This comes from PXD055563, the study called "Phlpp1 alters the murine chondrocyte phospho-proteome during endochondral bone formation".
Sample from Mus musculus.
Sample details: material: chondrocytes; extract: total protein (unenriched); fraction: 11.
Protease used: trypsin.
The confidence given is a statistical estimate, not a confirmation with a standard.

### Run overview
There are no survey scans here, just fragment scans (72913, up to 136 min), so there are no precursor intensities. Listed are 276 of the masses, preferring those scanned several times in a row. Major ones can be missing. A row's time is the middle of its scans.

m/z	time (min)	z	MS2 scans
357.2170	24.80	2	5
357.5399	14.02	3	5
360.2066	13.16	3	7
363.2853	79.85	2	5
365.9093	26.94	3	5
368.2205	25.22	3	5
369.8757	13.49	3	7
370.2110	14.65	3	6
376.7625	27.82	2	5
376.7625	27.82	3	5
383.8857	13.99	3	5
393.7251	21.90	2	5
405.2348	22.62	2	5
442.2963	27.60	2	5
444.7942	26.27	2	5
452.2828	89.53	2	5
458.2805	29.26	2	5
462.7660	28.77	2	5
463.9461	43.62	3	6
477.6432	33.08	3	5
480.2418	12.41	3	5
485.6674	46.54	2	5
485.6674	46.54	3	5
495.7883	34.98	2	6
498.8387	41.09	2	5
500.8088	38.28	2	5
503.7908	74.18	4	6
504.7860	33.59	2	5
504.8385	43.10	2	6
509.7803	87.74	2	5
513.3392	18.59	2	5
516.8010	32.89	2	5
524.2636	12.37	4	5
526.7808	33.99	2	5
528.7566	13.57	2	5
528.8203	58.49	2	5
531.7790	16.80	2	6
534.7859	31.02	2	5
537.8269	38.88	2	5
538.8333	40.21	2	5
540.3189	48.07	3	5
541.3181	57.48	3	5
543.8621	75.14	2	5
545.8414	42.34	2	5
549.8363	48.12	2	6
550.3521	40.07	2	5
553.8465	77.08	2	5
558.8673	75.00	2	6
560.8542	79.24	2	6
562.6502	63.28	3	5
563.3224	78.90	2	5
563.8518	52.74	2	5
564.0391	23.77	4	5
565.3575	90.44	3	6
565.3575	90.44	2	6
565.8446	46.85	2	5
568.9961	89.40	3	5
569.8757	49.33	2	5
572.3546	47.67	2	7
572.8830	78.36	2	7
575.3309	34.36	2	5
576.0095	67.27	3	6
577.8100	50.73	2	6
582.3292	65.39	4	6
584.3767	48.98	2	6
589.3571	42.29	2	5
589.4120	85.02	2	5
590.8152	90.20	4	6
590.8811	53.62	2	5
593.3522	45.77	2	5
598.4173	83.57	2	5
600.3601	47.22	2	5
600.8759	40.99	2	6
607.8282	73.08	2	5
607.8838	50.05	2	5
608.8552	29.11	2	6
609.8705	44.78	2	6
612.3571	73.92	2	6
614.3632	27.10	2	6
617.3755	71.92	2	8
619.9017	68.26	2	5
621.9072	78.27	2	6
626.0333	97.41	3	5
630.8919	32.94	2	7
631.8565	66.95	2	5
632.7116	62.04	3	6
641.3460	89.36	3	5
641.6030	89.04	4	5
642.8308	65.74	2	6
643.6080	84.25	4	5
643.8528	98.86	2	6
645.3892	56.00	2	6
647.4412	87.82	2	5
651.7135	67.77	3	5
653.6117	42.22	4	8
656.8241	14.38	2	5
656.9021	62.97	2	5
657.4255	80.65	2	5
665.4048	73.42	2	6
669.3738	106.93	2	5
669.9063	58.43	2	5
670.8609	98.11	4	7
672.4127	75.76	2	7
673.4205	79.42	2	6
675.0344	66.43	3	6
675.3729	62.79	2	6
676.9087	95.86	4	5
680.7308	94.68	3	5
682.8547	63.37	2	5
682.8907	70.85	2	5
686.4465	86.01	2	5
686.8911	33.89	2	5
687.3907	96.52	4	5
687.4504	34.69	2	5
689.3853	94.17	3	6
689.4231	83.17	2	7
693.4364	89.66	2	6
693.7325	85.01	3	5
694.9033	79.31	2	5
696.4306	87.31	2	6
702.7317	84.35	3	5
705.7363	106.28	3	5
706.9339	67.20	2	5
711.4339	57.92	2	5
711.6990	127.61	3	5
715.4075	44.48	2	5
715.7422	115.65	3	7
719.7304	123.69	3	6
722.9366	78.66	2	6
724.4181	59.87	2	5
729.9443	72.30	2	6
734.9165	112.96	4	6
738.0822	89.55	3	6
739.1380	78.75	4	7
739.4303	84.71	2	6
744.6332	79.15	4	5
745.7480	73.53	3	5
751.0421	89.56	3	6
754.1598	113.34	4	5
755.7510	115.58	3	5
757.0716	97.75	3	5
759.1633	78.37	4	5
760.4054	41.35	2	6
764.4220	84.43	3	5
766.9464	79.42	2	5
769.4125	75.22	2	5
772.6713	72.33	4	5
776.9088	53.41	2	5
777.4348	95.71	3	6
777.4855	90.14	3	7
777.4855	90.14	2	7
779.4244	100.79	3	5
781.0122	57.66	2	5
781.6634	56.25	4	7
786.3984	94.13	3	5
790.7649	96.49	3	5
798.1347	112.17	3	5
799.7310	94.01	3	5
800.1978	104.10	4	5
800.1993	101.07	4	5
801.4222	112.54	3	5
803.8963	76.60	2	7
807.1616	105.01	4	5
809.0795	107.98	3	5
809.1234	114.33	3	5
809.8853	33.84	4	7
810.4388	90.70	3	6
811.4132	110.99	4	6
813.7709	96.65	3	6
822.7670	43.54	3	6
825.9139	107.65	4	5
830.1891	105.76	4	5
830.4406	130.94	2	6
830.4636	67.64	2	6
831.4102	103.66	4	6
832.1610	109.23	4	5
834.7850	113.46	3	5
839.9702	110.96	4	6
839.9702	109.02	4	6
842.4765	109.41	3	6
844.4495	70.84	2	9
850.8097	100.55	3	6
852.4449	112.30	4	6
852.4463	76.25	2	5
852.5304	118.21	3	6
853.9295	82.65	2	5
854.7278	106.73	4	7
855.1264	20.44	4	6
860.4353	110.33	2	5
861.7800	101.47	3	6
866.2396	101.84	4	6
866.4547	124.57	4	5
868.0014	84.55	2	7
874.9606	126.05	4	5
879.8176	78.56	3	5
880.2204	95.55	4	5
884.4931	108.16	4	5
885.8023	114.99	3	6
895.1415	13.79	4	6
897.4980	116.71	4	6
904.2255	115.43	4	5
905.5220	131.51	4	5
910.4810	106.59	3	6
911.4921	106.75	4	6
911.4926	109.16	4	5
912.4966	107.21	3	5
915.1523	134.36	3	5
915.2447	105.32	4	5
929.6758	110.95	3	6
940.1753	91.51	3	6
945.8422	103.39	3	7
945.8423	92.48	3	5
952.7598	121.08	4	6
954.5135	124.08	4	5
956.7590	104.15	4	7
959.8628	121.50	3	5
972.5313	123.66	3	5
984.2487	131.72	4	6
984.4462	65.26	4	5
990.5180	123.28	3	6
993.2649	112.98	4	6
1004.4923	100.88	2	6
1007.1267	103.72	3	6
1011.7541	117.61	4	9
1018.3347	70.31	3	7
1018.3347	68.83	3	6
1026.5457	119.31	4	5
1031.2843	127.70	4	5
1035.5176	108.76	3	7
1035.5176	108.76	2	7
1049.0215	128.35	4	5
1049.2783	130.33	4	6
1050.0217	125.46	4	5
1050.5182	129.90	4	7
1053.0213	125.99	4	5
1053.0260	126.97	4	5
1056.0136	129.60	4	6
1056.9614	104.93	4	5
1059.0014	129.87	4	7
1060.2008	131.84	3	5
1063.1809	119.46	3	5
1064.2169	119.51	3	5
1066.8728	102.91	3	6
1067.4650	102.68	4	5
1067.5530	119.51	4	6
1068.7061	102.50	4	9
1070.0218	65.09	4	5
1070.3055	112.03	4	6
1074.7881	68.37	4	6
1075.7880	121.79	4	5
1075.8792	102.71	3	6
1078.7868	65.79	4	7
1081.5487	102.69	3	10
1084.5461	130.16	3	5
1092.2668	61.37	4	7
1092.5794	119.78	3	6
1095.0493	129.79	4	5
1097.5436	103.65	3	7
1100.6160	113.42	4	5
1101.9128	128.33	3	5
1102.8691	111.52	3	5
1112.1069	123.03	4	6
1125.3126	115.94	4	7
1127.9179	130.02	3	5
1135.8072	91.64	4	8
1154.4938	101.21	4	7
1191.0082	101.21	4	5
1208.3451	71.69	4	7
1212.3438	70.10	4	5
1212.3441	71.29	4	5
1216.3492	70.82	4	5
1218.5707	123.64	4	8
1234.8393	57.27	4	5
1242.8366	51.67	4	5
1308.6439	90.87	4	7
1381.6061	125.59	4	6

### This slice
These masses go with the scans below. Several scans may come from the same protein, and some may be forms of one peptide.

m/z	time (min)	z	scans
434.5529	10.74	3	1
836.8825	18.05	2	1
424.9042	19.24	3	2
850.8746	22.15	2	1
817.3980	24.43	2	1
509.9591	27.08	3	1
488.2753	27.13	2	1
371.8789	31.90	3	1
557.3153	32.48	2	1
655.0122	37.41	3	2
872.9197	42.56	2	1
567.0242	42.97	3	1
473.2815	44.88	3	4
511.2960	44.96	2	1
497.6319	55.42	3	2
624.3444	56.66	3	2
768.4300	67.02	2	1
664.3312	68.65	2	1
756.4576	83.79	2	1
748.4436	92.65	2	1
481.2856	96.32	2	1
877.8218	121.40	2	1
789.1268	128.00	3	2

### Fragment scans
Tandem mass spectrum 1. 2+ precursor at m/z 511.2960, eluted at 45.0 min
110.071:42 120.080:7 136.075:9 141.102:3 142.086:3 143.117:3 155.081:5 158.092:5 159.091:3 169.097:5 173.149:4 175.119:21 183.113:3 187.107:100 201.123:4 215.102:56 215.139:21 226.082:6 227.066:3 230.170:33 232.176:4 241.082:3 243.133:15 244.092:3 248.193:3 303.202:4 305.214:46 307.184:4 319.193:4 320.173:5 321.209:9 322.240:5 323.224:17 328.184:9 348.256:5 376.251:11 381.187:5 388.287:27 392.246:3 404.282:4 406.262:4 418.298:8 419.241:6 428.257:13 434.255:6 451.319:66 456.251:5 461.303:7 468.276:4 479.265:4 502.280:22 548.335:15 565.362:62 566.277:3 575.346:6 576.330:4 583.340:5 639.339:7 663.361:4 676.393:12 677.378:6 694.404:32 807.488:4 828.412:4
Fragment annotation: no ion series assigned
Proposed peptide: unidentified

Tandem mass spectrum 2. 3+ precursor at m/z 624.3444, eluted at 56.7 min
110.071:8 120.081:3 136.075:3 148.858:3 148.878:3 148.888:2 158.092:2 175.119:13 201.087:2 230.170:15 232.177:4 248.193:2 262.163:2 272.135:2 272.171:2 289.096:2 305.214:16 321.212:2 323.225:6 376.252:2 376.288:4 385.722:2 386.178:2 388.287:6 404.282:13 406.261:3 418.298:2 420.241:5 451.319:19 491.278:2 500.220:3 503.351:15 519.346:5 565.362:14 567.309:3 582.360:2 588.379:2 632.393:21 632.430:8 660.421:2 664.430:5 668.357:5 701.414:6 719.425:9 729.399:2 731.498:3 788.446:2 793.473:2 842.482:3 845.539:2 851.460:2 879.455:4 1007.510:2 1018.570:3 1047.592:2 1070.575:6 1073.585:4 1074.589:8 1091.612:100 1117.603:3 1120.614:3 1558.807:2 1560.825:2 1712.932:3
Fragment annotation:
m/z 451.319: y1 +K(tmtpro)
m/z 565.362: y2 +N
m/z 664.430: y3 +V
m/z 793.473: y4 +E
m/z 404.282: b1 +(tmtpro)-V
m/z 503.351: b2 +V
m/z 632.393: b3 +E
m/z 719.425: b4 +S
m/z 879.455: b5 +C(cam)
m/z 1007.510: b6 +Q
m/z 701.414: b4-H2O
m/z 376.288: a1
m/z 851.460: a5
m/z 305.214: tag ion
Proposed peptide: (tmtpro)-VVESC(cam)QAEVNK(tmtpro)
Confidence: secure
Protein: BRISC complex subunit Abraxas 2 (Abraxas2, Q3TCJ1)
Probably co-isolated: (tmtpro)-TLLVNNNR, 2+, precursor 624.37. Ions: y1 175.119, b2 519.346, b3 632.430, y6 729.399, b4 731.498, y7 842.482, b5 845.539

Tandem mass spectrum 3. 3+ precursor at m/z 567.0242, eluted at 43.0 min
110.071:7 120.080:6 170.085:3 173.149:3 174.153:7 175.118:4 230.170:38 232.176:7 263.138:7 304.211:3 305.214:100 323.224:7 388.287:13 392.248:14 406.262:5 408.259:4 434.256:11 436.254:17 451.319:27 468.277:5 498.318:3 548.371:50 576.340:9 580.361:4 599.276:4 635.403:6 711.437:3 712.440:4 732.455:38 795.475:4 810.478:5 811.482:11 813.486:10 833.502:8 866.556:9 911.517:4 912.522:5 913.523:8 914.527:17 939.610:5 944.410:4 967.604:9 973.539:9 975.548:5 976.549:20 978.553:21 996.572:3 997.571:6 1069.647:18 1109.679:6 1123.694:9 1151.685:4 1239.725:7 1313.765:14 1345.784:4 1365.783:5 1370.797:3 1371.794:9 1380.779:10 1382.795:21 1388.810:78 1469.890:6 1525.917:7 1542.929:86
Fragment annotation:
m/z 451.319: y1 +K(tmtpro)
m/z 548.371: y2 +P
m/z 635.403: y3 +S
m/z 732.455: y4 +P
m/z 833.502: y5 +T
m/z 434.256: b1 +(tmtpro)-E
m/z 866.556: b2 +K(tmtpro)
m/z 967.604: b3 +T
m/z 1151.685: b5 +PS
m/z 406.262: a1
m/z 939.610: a3
m/z 1123.694: a5
m/z 305.214: tag ion
Proposed peptide: (tmtpro)-EK(tmtpro)TPSPK(tmtpro)
Confidence: secure
Protein: Nuclear ubiquitous casein and cyclin-dependent kinase substrate 1 (Nucks1, Q80XU3)

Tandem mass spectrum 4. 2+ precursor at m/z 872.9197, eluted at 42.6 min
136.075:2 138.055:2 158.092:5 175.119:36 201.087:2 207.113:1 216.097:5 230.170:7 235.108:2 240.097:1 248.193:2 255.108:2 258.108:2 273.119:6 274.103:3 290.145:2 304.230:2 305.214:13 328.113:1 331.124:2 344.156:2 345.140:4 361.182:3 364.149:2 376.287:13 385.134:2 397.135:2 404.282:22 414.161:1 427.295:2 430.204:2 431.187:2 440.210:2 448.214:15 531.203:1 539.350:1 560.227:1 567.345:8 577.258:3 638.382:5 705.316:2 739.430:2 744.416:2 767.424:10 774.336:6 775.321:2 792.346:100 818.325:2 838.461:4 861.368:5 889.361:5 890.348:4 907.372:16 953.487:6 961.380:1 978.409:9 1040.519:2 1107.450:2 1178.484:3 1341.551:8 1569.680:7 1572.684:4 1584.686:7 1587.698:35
Fragment annotation:
m/z 175.119: y1 +R
m/z 290.145: y2 +D
m/z 361.182: y3 +A
m/z 448.214: y4 +S
m/z 577.258: y5 +E
m/z 705.316: y6 +Q
m/z 792.346: y7 +S
m/z 907.372: y8 +N(deam)
m/z 978.409: y9 +A
m/z 1107.450: y10 +E
m/z 1178.484: y11 +A
m/z 1341.551: y12 +Y
m/z 404.282: b1 +(tmtpro)-V
m/z 567.345: b2 +Y
m/z 638.382: b3 +A
m/z 767.424: b4 +E
m/z 838.461: b5 +A
m/z 953.487: b6 +N(deam)
m/z 1040.519: b7 +S
m/z 158.092: y1-NH3
m/z 273.119: y2-NH3
m/z 344.156: y3-NH3
m/z 430.204: y4-H2O
m/z 431.187: y4-NH3
m/z 560.227: y5-NH3
m/z 774.336: y7-H2O
m/z 775.321: y7-NH3
m/z 889.361: y8-H2O
m/z 890.348: y8-NH3
m/z 961.380: y9-NH3
m/z 376.287: a1
m/z 539.350: a2
m/z 739.430: a4
m/z 201.087: int. AE
m/z 207.113: int. YA-CO
m/z 216.097: int. SQ
m/z 235.108: int. YA
m/z 240.097: int. QE-H2O
m/z 258.108: int. QE
m/z 274.103: int. AN(deam)S
m/z 331.124: int. N(deam)SQ
m/z 345.140: int. SQE
m/z 364.149: int. YAE
m/z 136.075: imm(Y)
m/z 305.214: tag ion
Proposed peptide: (tmtpro)-VYAEAN(deam)SQESADR
Confidence: secure
Protein: Phosphoacetylglucosamine mutase (Pgm3, Q9CYR6)

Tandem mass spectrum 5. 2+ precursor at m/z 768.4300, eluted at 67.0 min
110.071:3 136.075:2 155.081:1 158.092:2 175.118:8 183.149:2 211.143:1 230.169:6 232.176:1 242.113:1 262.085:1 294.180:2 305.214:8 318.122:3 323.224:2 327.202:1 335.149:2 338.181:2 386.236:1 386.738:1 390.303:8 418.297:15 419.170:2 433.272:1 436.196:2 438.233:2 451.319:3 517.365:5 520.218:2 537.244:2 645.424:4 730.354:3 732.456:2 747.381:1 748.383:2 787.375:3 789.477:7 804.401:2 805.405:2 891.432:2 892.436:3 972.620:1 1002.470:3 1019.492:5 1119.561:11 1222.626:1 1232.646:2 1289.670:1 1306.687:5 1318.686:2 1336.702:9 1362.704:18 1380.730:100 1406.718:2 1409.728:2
Fragment annotation:
m/z 175.118: y1 +R
m/z 335.149: y2 +C(cam)
m/z 436.196: y3 +T
m/z 537.244: y4 +T
m/z 747.381: y6 +PL
m/z 804.401: y7 +G
m/z 891.432: y8 +S
m/z 1019.492: y9 +Q
m/z 418.297: b1 +(tmtpro)-L
m/z 517.365: b2 +V
m/z 645.424: b3 +Q
m/z 732.456: b4 +S
m/z 789.477: b5 +G
m/z 158.092: y1-NH3
m/z 318.122: y2-NH3
m/z 419.170: y3-NH3
m/z 520.218: y4-NH3
m/z 730.354: y6-NH3
m/z 787.375: y7-NH3
m/z 1002.470: y9-NH3
m/z 390.303: a1
m/z 242.113: int. SGP
m/z 305.214: tag ion
m/z 805.405: y7 M+1
Proposed peptide: (tmtpro)-LVQSGPLTTC(cam)R
Confidence: secure
Protein: Beta-glucuronidase (Gusb, P12265)

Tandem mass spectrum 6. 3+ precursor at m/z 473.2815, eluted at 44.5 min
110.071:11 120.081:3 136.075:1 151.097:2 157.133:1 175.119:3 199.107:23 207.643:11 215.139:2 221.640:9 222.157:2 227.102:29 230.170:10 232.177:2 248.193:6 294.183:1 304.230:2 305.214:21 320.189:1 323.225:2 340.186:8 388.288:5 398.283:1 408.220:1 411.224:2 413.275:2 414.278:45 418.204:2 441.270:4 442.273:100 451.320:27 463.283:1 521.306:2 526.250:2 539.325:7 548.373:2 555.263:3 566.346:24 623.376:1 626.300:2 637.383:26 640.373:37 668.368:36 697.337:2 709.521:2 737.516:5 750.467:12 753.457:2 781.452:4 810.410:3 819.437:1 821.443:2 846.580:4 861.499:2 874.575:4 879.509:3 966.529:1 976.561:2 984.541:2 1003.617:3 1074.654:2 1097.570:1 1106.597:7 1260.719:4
Fragment annotation:
m/z 451.320: y1 +K(tmtpro)
m/z 566.346: y2 +D
m/z 637.383: y3 +A
m/z 750.467: y4 +L
m/z 879.509: y5 +E
m/z 976.561: y6 +P
m/z 442.273: b1 +(tmtpro)-H
m/z 221.640: b1 2+
m/z 539.325: b2 +P
m/z 668.368: b3 +E
m/z 781.452: b4 +L
m/z 861.499: y5-H2O
m/z 414.278: a1
m/z 640.373: a3
m/z 753.457: a4
m/z 199.107: int. PE-CO
m/z 227.102: int. PE
m/z 340.186: int. PEL
m/z 411.224: int. PELA
m/z 526.250: int. PELAD
m/z 110.071: imm(H)
m/z 305.214: tag ion
Proposed peptide: (tmtpro)-HPELADK(tmtpro)
Confidence: secure
Protein: Small ribosomal subunit protein eS10 (Rps10, P63325)

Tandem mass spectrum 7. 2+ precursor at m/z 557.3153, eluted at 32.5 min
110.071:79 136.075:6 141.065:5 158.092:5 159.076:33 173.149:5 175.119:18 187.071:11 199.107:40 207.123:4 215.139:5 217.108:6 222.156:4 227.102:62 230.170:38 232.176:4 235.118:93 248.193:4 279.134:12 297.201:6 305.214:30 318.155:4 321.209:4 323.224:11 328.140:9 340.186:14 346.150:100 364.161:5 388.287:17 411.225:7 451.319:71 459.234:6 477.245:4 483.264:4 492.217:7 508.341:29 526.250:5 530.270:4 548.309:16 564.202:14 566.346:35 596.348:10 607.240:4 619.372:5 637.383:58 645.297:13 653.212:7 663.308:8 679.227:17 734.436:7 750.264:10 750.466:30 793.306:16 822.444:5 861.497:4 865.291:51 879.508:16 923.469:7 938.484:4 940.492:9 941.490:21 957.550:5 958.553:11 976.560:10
Relative to scan 6, this peptide measures about 304.21 Da lighter. Shared peaks include scan 6's y1, y2, y3, y4, y5 and y6. Shifted by that mass: scan 6's b2 to 235.118, b3 to 364.161, b4 to 477.245.
Fragment annotation:
m/z 451.319: y1 +K(tmtpro)
m/z 566.346: y2 +D
m/z 637.383: y3 +A
m/z 750.466: y4 +L
m/z 879.508: y5 +E
m/z 976.560: y6 +P
m/z 235.118: b2 +HP
m/z 364.161: b3 +E
m/z 477.245: b4 +L
m/z 663.308: b6 +AD
m/z 619.372: y3-H2O
m/z 861.497: y5-H2O
m/z 958.553: y6-H2O
m/z 217.108: b2-H2O
m/z 346.150: b3-H2O
m/z 459.234: b4-H2O
m/z 530.270: b5-H2O
m/z 645.297: b6-H2O
m/z 207.123: a2
m/z 548.309: precursor-H2O 2+
m/z 159.076: int. AD-CO
m/z 187.071: int. AD
m/z 199.107: int. PE-CO
m/z 227.102: int. PE
m/z 340.186: int. PEL
m/z 411.225: int. PELA
m/z 526.250: int. PELAD
m/z 110.071: imm(H)
m/z 305.214: tag ion
Proposed peptide: HPELADK(tmtpro)
Confidence: secure
Protein: Small ribosomal subunit protein eS10 (Rps10, P63325)

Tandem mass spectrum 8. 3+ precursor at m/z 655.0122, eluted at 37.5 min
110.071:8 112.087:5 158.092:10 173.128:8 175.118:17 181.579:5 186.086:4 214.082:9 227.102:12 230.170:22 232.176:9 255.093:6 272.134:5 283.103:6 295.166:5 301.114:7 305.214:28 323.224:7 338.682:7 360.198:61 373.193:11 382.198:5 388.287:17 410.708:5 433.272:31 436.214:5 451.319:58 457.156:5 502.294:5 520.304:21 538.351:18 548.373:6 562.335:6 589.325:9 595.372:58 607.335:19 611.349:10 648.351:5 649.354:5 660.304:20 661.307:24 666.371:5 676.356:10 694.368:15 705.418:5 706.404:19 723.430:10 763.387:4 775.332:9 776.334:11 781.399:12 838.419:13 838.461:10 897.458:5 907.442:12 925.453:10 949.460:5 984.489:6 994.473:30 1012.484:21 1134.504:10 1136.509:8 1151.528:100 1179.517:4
Fragment annotation:
m/z 451.319: y1 +K(tmtpro)
m/z 538.351: y2 +S
m/z 595.372: y3 +G
m/z 723.430: y4 +Q
m/z 838.461: y5 +D
m/z 433.272: b1 +(tmtpro)-Q
m/z 520.304: b2 +S
m/z 607.335: b3 +S
m/z 694.368: b4 +S
m/z 781.399: b5 +S
m/z 838.419: b6 +G
m/z 925.453: b7 +S
m/z 1012.484: b8 +S
m/z 705.418: y4-H2O
m/z 706.404: y4-NH3
m/z 502.294: b2-H2O
m/z 589.325: b3-H2O
m/z 676.356: b4-H2O
m/z 763.387: b5-H2O
m/z 907.442: b7-H2O
m/z 994.473: b8-H2O
m/z 666.371: a4
m/z 897.458: a7
m/z 984.489: a8
m/z 158.092: int. QG-CO
m/z 186.086: int. QG
m/z 301.114: int. DQG
m/z 305.214: tag ion
Proposed peptide: (tmtpro)-QSSSSGSSIDQGSK(tmtpro)
Confidence: secure
Protein: Spartin (Spart, Q8R1X6)

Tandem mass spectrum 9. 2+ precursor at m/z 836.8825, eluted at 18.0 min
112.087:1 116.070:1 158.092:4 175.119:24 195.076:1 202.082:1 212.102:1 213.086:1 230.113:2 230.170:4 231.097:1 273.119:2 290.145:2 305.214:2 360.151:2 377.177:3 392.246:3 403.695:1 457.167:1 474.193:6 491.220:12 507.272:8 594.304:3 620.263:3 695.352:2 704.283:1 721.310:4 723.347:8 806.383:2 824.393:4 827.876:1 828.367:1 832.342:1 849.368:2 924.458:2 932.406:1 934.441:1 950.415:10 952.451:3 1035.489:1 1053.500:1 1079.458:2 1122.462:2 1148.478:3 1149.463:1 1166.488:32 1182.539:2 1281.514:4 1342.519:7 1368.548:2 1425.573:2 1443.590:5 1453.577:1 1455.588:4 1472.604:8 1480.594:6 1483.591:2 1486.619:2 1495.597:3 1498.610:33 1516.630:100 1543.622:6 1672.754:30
Fragment annotation:
m/z 175.119: y1 +R
m/z 290.145: y2 +D
m/z 377.177: y3 +S
m/z 491.220: y4 +N
m/z 620.263: y5 +E
m/z 721.310: y6 +T
m/z 849.368: y7 +Q
m/z 950.415: y8 +T
m/z 1079.458: y9 +E
m/z 1166.488: y10 +S
m/z 1281.514: y11 +D
m/z 392.246: b1 +(tmtpro)-S
m/z 507.272: b2 +D
m/z 594.304: b3 +S
m/z 723.347: b4 +E
m/z 824.393: b5 +T
m/z 952.451: b6 +Q
m/z 1053.500: b7 +T
m/z 1182.539: b8 +E
m/z 158.092: y1-NH3
m/z 273.119: y2-NH3
m/z 360.151: y3-NH3
m/z 474.193: y4-NH3
m/z 704.283: y6-NH3
m/z 832.342: y7-NH3
m/z 932.406: y8-H2O
m/z 1148.478: y10-H2O
m/z 1149.463: y10-NH3
m/z 806.383: b5-H2O
m/z 934.441: b6-H2O
m/z 1035.489: b7-H2O
m/z 695.352: a4
m/z 924.458: a6
m/z 827.876: precursor-H2O 2+
m/z 828.367: precursor-NH3 2+
m/z 1672.754: precursor
m/z 202.082: int. NS
m/z 212.102: int. TQ-H2O
m/z 213.086: int. ET-H2O
m/z 230.113: int. TQ
m/z 231.097: int. ET
m/z 112.087: imm(R-NH3)
m/z 305.214: tag ion
Proposed peptide: (tmtpro)-SDSETQTENSDR
Confidence: secure
Protein: Inositol polyphosphate 1-phosphatase (Inpp1, P49442)

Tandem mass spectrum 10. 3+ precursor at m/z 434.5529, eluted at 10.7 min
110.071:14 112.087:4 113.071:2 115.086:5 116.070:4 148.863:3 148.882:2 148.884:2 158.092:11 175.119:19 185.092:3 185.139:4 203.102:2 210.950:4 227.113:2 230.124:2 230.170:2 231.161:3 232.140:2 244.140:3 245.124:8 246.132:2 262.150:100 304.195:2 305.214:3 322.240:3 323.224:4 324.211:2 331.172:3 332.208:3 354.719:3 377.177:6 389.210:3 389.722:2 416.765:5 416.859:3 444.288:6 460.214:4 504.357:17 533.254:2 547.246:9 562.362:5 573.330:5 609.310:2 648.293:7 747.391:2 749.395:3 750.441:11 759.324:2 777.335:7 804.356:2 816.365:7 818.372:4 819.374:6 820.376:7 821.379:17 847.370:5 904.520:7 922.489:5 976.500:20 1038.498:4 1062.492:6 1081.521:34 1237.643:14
Fragment annotation:
m/z 175.119: y1 +R
m/z 262.150: y2 +S
m/z 377.177: y3 +D
m/z 231.161: b1 2+ +(tmtpro)-R
m/z 389.722: b4 2+ +ETS
m/z 158.092: y1-NH3
m/z 244.140: y2-H2O
m/z 245.124: y2-NH3
m/z 460.214: y4-CH4SO
m/z 547.246: y5-CH4SO
m/z 648.293: y6-CH4SO
m/z 777.335: y7-CH4SO
m/z 573.330: b2-NH3
m/z 976.500: b6-CH4SO
m/z 562.362: a2
m/z 112.087: imm(R-NH3)
m/z 305.214: tag ion
Proposed peptide: (tmtpro)-RETSM(ox)DSR
Confidence: secure
Protein: PC4 and SFRS1-interacting protein (Psip1, Q99JF8)

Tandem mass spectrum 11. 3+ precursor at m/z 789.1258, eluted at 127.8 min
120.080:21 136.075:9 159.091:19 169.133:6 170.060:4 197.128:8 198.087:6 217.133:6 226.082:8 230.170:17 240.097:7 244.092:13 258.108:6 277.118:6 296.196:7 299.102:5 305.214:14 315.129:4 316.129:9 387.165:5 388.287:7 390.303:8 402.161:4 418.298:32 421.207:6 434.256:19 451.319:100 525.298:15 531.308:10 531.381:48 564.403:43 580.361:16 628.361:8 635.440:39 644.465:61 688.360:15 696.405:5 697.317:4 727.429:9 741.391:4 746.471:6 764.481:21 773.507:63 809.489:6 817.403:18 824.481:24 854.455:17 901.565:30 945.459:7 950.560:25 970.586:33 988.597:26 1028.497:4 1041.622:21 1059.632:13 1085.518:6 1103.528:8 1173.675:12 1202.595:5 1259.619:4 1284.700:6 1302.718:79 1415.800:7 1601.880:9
Fragment annotation:
m/z 451.319: y1 +K(tmtpro)
m/z 564.403: y2 +I
m/z 635.440: y3 +A
m/z 764.481: y4 +E
m/z 950.560: y5 +W
m/z 418.298: b1 +(tmtpro)-L
m/z 531.381: b2 +L
m/z 644.465: b3 +L
m/z 773.507: b4 +E
m/z 901.565: b5 +Q
m/z 988.597: b6 +S
m/z 1059.632: b7 +A
m/z 1173.675: b8 +N
m/z 1302.718: b9 +E
m/z 1415.800: b10 +I
m/z 1601.880: b11 +W
m/z 746.471: y4-H2O
m/z 970.586: b6-H2O
m/z 1041.622: b7-H2O
m/z 1284.700: b9-H2O
m/z 390.303: a1
m/z 226.082: int. NE-H2O
m/z 240.097: int. EQ-H2O
m/z 244.092: int. NE
m/z 258.108: int. EQ
m/z 315.129: int. ANE
m/z 316.129: int. WE
m/z 387.165: int. WEA
m/z 402.161: int. SANE
m/z 159.091: imm(W)
m/z 305.214: tag ion
Proposed peptide: (tmtpro)-LLLEQSANEIWEAIK(tmtpro)
Confidence: secure
Protein: Ubiquitin-like modifier-activating enzyme ATG7 (Atg7, Q9D906)

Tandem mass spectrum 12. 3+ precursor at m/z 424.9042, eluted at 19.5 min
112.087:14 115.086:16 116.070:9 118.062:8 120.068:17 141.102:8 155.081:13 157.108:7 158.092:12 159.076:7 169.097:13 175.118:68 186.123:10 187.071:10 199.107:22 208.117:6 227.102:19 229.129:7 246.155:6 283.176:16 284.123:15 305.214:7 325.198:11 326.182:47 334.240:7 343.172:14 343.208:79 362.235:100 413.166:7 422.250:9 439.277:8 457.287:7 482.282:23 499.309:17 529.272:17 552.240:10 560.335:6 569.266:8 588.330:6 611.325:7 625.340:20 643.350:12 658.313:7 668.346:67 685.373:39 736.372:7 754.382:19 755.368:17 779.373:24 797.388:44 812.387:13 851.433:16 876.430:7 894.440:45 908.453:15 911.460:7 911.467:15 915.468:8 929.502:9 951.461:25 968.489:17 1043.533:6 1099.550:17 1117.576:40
Fragment annotation:
m/z 175.118: y1 +R
m/z 246.155: y2 +A
m/z 343.208: y3 +P
m/z 499.309: y4 +R
m/z 685.373: y6 +GE
m/z 911.467: y8 +PE
m/z 362.235: b1 +(tmtpro)-G
m/z 588.330: b3 +PE
m/z 157.108: y1-H2O
m/z 158.092: y1-NH3
m/z 229.129: y2-NH3
m/z 325.198: y3-H2O
m/z 326.182: y3-NH3
m/z 482.282: y4-NH3
m/z 611.325: y5-NH3
m/z 668.346: y6-NH3
m/z 797.388: y7-NH3
m/z 894.440: y8-NH3
m/z 334.240: a1
m/z 560.335: a3
m/z 141.102: int. PA-CO
m/z 159.076: int. EG-CO
m/z 169.097: int. PA
m/z 187.071: int. EG
m/z 199.107: int. PE-CO
m/z 227.102: int. PE
m/z 284.123: int. PEG
m/z 343.172: int. GER
m/z 413.166: int. PEGE
m/z 569.266: int. PEGER
m/z 112.087: imm(R-NH3)
m/z 305.214: tag ion
Proposed peptide: (tmtpro)-GPEGERPAR
Confidence: secure
Protein: Small ribosomal subunit protein eS10 (Rps10, P63325)

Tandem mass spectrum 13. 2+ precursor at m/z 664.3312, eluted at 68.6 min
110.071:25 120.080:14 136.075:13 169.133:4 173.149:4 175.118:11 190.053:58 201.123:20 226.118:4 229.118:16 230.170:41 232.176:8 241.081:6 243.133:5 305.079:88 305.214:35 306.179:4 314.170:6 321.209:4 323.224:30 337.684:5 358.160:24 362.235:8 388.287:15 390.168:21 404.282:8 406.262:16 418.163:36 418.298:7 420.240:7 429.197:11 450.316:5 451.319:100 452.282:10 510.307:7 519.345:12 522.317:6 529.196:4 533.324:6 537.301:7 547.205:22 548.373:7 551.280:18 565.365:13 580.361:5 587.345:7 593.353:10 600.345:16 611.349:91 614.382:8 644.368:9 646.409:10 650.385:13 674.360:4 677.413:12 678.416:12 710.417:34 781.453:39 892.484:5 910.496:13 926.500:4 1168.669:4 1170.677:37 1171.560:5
Fragment annotation:
m/z 451.319: y1 +K(tmtpro)
m/z 611.349: y2 +C(cam)
m/z 710.417: y3 +V
m/z 781.453: y4 +A
m/z 910.496: y5 +E
m/z 190.053: b1 +(ac)-M(ox)
m/z 305.079: b2 +D
m/z 418.163: b3 +L
m/z 547.205: b4 +E
m/z 892.484: y5-H2O
m/z 241.081: b2-CH4SO
m/z 529.196: b4-H2O
m/z 390.168: a3
m/z 201.123: int. DL-CO
m/z 229.118: int. DL
m/z 243.133: int. LE
m/z 314.170: int. LEA
m/z 358.160: int. DLE
m/z 429.197: int. DLEA
m/z 305.214: tag ion
Proposed peptide: (ac)-M(ox)DLEAVC(cam)K(tmtpro)
Confidence: secure
Protein: Phosphoacetylglucosamine mutase (Pgm3, Q9CYR6)

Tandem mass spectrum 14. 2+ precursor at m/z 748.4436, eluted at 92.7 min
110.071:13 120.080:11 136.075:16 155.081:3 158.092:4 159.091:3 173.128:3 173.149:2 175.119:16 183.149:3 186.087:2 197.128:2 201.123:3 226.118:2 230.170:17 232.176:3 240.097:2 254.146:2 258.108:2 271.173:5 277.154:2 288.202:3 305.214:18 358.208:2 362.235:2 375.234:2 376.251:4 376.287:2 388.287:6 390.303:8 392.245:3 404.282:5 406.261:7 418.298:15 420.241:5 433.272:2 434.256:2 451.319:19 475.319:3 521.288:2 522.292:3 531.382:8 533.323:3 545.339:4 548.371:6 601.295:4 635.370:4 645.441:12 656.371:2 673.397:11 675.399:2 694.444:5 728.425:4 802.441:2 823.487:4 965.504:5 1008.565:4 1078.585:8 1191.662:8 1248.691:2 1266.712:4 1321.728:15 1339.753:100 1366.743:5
Fragment annotation:
m/z 175.119: y1 +R
m/z 288.202: y2 +L
m/z 375.234: y3 +S
m/z 545.339: y5 +GI
m/z 673.397: y6 +Q
m/z 802.441: y7 +E
m/z 965.504: y8 +Y
m/z 1078.585: y9 +L
m/z 418.298: b1 +(tmtpro)-L
m/z 531.382: b2 +L
m/z 694.444: b3 +Y
m/z 823.487: b4 +E
m/z 1008.565: b6 +QG
m/z 158.092: y1-NH3
m/z 271.173: y2-NH3
m/z 358.208: y3-NH3
m/z 656.371: y6-NH3
m/z 1191.662: b8-NH3
m/z 390.303: a1
m/z 136.075: imm(Y)
m/z 305.214: tag ion
Proposed peptide: (tmtpro)-LLYEQGISLR
Confidence: secure
Protein: Equilibrative nucleobase transporter 1 (Slc43a3, A2AVZ9)

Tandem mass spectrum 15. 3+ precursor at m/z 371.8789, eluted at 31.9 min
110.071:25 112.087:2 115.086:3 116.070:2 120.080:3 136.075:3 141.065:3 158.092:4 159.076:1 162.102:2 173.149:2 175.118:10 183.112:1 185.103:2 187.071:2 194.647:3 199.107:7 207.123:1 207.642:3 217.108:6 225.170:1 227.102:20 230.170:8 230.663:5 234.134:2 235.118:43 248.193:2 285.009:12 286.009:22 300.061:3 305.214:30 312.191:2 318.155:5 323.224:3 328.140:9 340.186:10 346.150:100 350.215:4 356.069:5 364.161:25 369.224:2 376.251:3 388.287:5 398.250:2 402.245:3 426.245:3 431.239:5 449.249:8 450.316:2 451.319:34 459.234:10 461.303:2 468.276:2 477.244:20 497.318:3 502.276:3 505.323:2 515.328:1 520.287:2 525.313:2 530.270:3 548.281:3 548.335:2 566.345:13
The same neutral mass as scan 7, in a different charge state. The peaks in common include scan 7's b2, b3, b4, y1 and y2.
Fragment annotation:
m/z 451.319: y1 +K(tmtpro)
m/z 566.345: y2 +D
m/z 235.118: b2 +HP
m/z 364.161: b3 +E
m/z 477.244: b4 +L
m/z 548.281: b5 +A
m/z 548.335: y2-H2O
m/z 217.108: b2-H2O
m/z 346.150: b3-H2O
m/z 459.234: b4-H2O
m/z 530.270: b5-H2O
m/z 207.123: a2
m/z 449.249: a4
m/z 520.287: a5
m/z 159.076: int. AD-CO
m/z 187.071: int. AD
m/z 199.107: int. PE-CO
m/z 227.102: int. PE
m/z 340.186: int. PEL
m/z 110.071: imm(H)
m/z 305.214: tag ion
Proposed peptide: HPELADK(tmtpro)
Confidence: probable
Protein: Small ribosomal subunit protein eS10 (Rps10, P63325)

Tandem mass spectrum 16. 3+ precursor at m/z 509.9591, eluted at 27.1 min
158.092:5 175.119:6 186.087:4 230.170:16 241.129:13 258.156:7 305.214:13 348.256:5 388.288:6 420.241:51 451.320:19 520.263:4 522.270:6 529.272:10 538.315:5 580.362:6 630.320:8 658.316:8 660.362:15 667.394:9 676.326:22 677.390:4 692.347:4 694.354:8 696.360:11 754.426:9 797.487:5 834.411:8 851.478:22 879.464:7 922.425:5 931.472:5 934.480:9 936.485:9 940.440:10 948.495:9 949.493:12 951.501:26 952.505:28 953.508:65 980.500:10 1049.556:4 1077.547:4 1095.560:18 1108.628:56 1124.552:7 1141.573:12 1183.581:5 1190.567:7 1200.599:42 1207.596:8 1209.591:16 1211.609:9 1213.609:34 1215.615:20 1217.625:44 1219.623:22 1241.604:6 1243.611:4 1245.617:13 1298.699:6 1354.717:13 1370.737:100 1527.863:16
Fragment annotation:
m/z 451.320: y1 +K(tmtpro)
m/z 580.362: y2 +E
m/z 667.394: y3 +S
m/z 754.426: y4 +S
m/z 851.478: y5 +P
m/z 1108.628: y7 +TR
m/z 420.241: b1 +(tmtpro)-D
m/z 677.390: b3 +TR
m/z 1077.547: b7
m/z 660.362: b3-NH3
m/z 931.472: b6-NH3
m/z 1049.556: a7
m/z 1527.863: precursor
m/z 305.214: tag ion
Proposed peptide: (tmtpro)-DTRPSSEK(tmtpro)
Confidence: secure
Protein: Phosphoacetylglucosamine mutase (Pgm3, Q9CYR6)

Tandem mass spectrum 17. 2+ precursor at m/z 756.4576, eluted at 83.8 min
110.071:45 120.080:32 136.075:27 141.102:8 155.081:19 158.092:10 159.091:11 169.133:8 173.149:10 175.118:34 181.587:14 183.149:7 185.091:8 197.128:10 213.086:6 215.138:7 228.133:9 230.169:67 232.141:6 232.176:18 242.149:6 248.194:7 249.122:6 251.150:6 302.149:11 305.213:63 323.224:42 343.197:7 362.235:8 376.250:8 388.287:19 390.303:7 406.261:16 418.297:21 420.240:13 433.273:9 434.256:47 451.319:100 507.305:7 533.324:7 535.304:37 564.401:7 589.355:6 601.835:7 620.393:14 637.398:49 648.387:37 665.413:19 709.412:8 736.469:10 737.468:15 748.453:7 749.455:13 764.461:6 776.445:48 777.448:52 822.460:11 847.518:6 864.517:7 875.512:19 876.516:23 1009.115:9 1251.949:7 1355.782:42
Fragment annotation:
m/z 451.319: y1 +K(tmtpro)
m/z 637.398: y2 +W
m/z 736.469: y3 +V
m/z 864.517: y4 +Q
m/z 434.256: b1 +(tmtpro)-E
m/z 535.304: b2 +T
m/z 648.387: b3 +L
m/z 776.445: b4 +Q
m/z 875.512: b5 +V
m/z 406.261: a1
m/z 507.305: a2
m/z 620.393: a3
m/z 748.453: a4
m/z 847.518: a5
m/z 343.197: int. TLQ
m/z 159.091: imm(W)
m/z 305.213: tag ion
Proposed peptide: (tmtpro)-ETLQVWK(tmtpro)
Confidence: secure
Protein: N-acylglucosamine 2-epimerase (Renbp, P82343)

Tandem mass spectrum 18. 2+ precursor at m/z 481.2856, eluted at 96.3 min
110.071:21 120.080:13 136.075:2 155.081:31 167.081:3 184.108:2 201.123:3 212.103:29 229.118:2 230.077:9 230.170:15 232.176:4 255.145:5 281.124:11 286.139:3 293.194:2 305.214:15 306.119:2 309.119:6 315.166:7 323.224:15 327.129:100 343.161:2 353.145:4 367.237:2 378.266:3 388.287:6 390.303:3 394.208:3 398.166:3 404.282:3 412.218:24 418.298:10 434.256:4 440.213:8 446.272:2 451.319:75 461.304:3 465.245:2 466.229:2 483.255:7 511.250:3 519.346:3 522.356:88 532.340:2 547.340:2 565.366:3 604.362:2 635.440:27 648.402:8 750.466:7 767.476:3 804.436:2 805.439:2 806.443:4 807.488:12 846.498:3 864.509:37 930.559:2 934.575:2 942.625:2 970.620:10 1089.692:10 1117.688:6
Fragment annotation:
m/z 451.319: y1 +K(tmtpro)
m/z 522.356: y2 +A
m/z 635.440: y3 +L
m/z 327.129: b4
m/z 440.213: b5 +L
m/z 511.250: b6 +A
m/z 309.119: b4-H2O
m/z 412.218: a5
m/z 483.255: a6
m/z 155.081: int. PG
m/z 305.214: tag ion
Proposed peptide: GDPGLAK(tmtpro)
Confidence: outside chance
Not ruled out: GPDGLAK(tmtpro) [outside chance]
Protein: Ubiquitin-like modifier-activating enzyme ATG7 (Atg7, Q9D906), if the peptide is right

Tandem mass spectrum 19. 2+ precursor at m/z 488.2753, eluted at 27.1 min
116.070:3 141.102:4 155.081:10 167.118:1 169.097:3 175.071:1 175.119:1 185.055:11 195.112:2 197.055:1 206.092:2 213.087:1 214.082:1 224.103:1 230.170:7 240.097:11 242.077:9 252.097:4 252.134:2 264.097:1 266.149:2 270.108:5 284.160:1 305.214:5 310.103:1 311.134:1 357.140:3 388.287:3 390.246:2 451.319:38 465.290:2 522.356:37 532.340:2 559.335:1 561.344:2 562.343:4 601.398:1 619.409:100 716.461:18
Fragment annotation:
m/z 451.319: y1 +K(tmtpro)
m/z 522.356: y2 +A
m/z 619.409: y3 +P
m/z 716.461: y4 +P
m/z 357.140: b4
m/z 601.398: y3-H2O
m/z 185.055: b2-H2O
m/z 242.077: b3-H2O
m/z 175.071: a2
m/z 141.102: int. PA-CO
m/z 155.081: int. GP
m/z 167.118: int. PP-CO
m/z 169.097: int. PA
m/z 195.112: int. PP
m/z 252.134: int. GPP
m/z 266.149: int. PPA
m/z 305.214: tag ion
Proposed peptide: DSGPPAK(tmtpro)
Confidence: probable
Protein: Nuclear ubiquitous casein and cyclin-dependent kinase substrate 1 (Nucks1, Q80XU3)

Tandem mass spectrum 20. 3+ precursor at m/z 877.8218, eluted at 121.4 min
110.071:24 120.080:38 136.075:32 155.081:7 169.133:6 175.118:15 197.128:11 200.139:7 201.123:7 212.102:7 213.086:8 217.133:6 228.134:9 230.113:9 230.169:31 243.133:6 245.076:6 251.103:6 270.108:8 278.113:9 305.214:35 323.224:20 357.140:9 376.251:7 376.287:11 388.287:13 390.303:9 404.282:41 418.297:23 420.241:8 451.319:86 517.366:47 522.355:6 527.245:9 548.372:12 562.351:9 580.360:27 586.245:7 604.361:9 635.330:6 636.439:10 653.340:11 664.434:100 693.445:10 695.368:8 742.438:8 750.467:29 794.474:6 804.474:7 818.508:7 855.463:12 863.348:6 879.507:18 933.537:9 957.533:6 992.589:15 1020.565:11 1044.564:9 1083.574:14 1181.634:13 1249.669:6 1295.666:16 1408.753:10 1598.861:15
Fragment annotation:
m/z 451.319: y1 +K(tmtpro)
m/z 580.360: y2 +E
m/z 693.445: y3 +L
m/z 750.467: y4 +G
m/z 879.507: y5 +E
m/z 992.589: y6 +L
m/z 404.282: b1 +(tmtpro)-V
m/z 517.366: b2 +L
m/z 664.434: b3 +F
m/z 818.508: b5 +PG
m/z 933.537: b6 +N(deam)
m/z 1020.565: b7 +S
m/z 1249.669: b9 +TQ
m/z 562.351: y2-H2O
m/z 376.287: a1
m/z 636.439: a3
m/z 155.081: int. PG
m/z 200.139: int. NI-CO
m/z 212.102: int. TQ-H2O
m/z 228.134: int. NI
m/z 230.113: int. TQ
m/z 243.133: int. LE
m/z 270.108: int. PGN(deam)
m/z 278.113: int. YN
m/z 357.140: int. PGN(deam)S
m/z 586.245: int. PGN(deam)STQ
m/z 120.080: imm(F)
m/z 136.075: imm(Y)
m/z 305.214: tag ion
Proposed peptide: (tmtpro)-VLFPGN(deam)STQYNILEGLEK(tmtpro)
Confidence: secure
Protein: Microtubule-associated protein 1B (Map1b, P14873)

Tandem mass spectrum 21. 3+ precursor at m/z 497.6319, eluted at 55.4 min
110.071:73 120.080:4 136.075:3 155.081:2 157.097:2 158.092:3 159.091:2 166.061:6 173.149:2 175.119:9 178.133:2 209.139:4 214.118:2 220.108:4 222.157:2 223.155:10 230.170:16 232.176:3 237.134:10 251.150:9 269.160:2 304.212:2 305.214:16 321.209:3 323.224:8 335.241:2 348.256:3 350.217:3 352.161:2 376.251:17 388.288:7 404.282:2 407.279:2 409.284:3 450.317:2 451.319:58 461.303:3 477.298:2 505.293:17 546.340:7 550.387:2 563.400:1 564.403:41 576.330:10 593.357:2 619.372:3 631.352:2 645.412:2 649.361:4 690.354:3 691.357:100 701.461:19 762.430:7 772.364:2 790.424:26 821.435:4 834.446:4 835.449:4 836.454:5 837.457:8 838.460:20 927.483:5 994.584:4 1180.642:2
Fragment annotation:
m/z 451.319: y1 +K(tmtpro)
m/z 564.403: y2 +L
m/z 701.461: y3 +H
m/z 376.251: b1 +(tmtpro)-A
m/z 505.293: b2 +E
m/z 576.330: b3 +A
m/z 691.357: b4 +D
m/z 790.424: b5 +V
m/z 927.483: b6 +H
m/z 348.256: a1
m/z 477.298: a2
m/z 762.430: a5
m/z 209.139: int. VH-CO
m/z 223.155: int. HL-CO
m/z 237.134: int. VH
m/z 251.150: int. HL
m/z 350.217: int. VHL
m/z 352.161: int. DVH
m/z 110.071: imm(H)
m/z 305.214: tag ion
Proposed peptide: (tmtpro)-AEADVHLK(tmtpro)
Confidence: secure
Protein: Microtubule-associated protein 1B (Map1b, P14873)

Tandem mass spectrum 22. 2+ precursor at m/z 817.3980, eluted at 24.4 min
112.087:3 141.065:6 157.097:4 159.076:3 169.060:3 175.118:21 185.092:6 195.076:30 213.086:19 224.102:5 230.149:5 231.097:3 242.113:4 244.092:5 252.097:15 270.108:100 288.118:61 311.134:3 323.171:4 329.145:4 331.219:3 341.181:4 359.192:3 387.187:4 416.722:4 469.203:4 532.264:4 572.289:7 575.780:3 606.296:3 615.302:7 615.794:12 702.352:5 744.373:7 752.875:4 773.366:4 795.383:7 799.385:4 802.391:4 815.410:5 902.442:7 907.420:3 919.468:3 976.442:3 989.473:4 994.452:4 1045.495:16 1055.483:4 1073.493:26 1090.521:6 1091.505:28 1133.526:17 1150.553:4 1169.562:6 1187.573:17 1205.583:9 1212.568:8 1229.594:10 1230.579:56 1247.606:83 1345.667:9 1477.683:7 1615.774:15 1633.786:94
Fragment annotation:
m/z 175.118: y1 +R
m/z 331.219: y2 +R
m/z 416.722: y8 2+
m/z 919.468: y9 +S
m/z 532.264: y11 2+ +GS
m/z 1150.553: y12 +S
m/z 575.780: y12 2+
m/z 1247.606: y13 +P
m/z 702.352: y15 2+ +GV
m/z 752.875: y16 2+ +T
m/z 231.097: b2 +(ac)-ST
m/z 288.118: b3 +G
m/z 387.187: b4 +V
m/z 572.289: y5-NH3
m/z 744.373: y7-NH3
m/z 815.410: y8-NH3
m/z 902.442: y9-NH3
m/z 989.473: y10-NH3
m/z 1133.526: y12-NH3
m/z 1229.594: y13-H2O
m/z 1230.579: y13-NH3
m/z 615.302: y13-H2O 2+
m/z 615.794: y13-NH3 2+
m/z 213.086: b2-H2O
m/z 270.108: b3-H2O
m/z 359.192: a4
m/z 1633.786: precursor
m/z 141.065: int. TG-H2O
m/z 157.097: int. GV
m/z 159.076: int. TG
m/z 185.092: int. PS
m/z 224.102: int. PSG-H2O
m/z 242.113: int. PSG
m/z 329.145: int. PSGS
m/z 341.181: int. GVPS
m/z 112.087: imm(R-NH3)
Proposed peptide: (ac)-STGVPSGSSAATGSNRR
Confidence: secure
Protein: Vesicle-associated membrane protein 3 (Vamp3, P63024)

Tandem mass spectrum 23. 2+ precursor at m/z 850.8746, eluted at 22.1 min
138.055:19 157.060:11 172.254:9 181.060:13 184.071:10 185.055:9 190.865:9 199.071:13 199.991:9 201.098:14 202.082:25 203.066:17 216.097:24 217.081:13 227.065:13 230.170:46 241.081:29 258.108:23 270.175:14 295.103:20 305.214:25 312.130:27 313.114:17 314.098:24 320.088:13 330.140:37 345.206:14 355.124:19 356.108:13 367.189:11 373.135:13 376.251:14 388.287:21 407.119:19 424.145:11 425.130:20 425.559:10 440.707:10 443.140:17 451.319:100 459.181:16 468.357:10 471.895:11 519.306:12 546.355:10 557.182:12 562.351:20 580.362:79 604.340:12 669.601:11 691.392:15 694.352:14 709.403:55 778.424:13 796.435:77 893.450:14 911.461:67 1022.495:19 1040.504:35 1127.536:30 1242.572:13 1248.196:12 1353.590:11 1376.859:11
Fragment annotation:
m/z 451.319: y1 +K(tmtpro)
m/z 580.362: y2 +E
m/z 709.403: y3 +E
m/z 796.435: y4 +S
m/z 911.461: y5 +D
m/z 1040.504: y6 +E
m/z 1127.536: y7 +S
m/z 1242.572: y8 +D
m/z 202.082: b2 +NS
m/z 330.140: b3 +Q
m/z 459.181: b4 +E
m/z 562.351: y2-H2O
m/z 691.392: y3-H2O
m/z 778.424: y4-H2O
m/z 893.450: y5-H2O
m/z 1022.495: y6-H2O
m/z 1353.590: y9-H2O
m/z 184.071: b2-H2O
m/z 185.055: b2-NH3
m/z 312.130: b3-H2O
m/z 313.114: b3-NH3
m/z 557.182: b5-NH3
m/z 199.071: int. SE-H2O
m/z 203.066: int. DS
m/z 216.097: int. SQ
m/z 217.081: int. SE
m/z 258.108: int. QE
m/z 355.124: int. QED-H2O
m/z 373.135: int. QED
m/z 305.214: tag ion
Proposed peptide: NSQEDSEDSEEK(tmtpro)
Confidence: secure
Protein: Nuclear ubiquitous casein and cyclin-dependent kinase substrate 1 (Nucks1, Q80XU3)

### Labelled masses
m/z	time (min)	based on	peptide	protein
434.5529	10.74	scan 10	(tmtpro)-RETSM(ox)DSR	Psip1
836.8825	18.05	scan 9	(tmtpro)-SDSETQTENSDR	Inpp1
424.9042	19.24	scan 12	(tmtpro)-GPEGERPAR	Rps10
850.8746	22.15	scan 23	NSQEDSEDSEEK(tmtpro)	Nucks1
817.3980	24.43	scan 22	(ac)-STGVPSGSSAATGSNRR	Vamp3
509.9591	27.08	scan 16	(tmtpro)-DTRPSSEK(tmtpro)	Pgm3
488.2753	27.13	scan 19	DSGPPAK(tmtpro)	Nucks1
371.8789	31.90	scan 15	HPELADK(tmtpro)	Rps10
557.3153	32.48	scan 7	HPELADK(tmtpro)	Rps10
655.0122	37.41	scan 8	(tmtpro)-QSSSSGSSIDQGSK(tmtpro)	Spart
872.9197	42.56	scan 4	(tmtpro)-VYAEAN(deam)SQESADR	Pgm3
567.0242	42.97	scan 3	(tmtpro)-EK(tmtpro)TPSPK(tmtpro)	Nucks1
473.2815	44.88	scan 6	(tmtpro)-HPELADK(tmtpro)	Rps10
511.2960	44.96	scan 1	unknown	-
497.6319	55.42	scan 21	(tmtpro)-AEADVHLK(tmtpro)	Map1b
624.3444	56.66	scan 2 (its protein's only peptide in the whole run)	(tmtpro)-VVESC(cam)QAEVNK(tmtpro)	Abraxas2 (rests on one peptide)
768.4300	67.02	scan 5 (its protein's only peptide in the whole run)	(tmtpro)-LVQSGPLTTC(cam)R	Gusb (rests on one peptide)
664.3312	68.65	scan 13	(ac)-M(ox)DLEAVC(cam)K(tmtpro)	Pgm3
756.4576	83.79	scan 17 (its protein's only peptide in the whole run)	(tmtpro)-ETLQVWK(tmtpro)	Renbp (rests on one peptide)
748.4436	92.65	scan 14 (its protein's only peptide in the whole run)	(tmtpro)-LLYEQGISLR	Slc43a3 (rests on one peptide)
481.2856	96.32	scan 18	GDPGLAK(tmtpro) (only a guess)	Atg7, if the peptide is right
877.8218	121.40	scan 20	(tmtpro)-VLFPGN(deam)STQYNILEGLEK(tmtpro)	Map1b
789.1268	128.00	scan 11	(tmtpro)-LLLEQSANEIWEAIK(tmtpro)	Atg7

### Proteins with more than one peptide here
- Scans 3, 19 and 23: 3 peptides of Nuclear ubiquitous casein and cyclin-dependent kinase substrate 1 (Nucks1, Q80XU3). These scans cover residues 29-35, 53-64 and 200-206 of its 234 residues.
- Scans 4, 13 and 16: 3 peptides of Phosphoacetylglucosamine mutase (Pgm3, Q9CYR6). These scans cover residues 1-8, 128-135 and 506-518 of its 542 residues.
- Scans 6, 7, 12 and 15: 2 peptides of Small ribosomal subunit protein eS10 (Rps10, P63325). These scans cover residues 32-38 and 108-116 of its 165 residues.
- Scans 20 and 21: 2 peptides of Microtubule-associated protein 1B (Map1b, P14873). These scans cover residues 487-504 and 977-984 of its 2464 residues.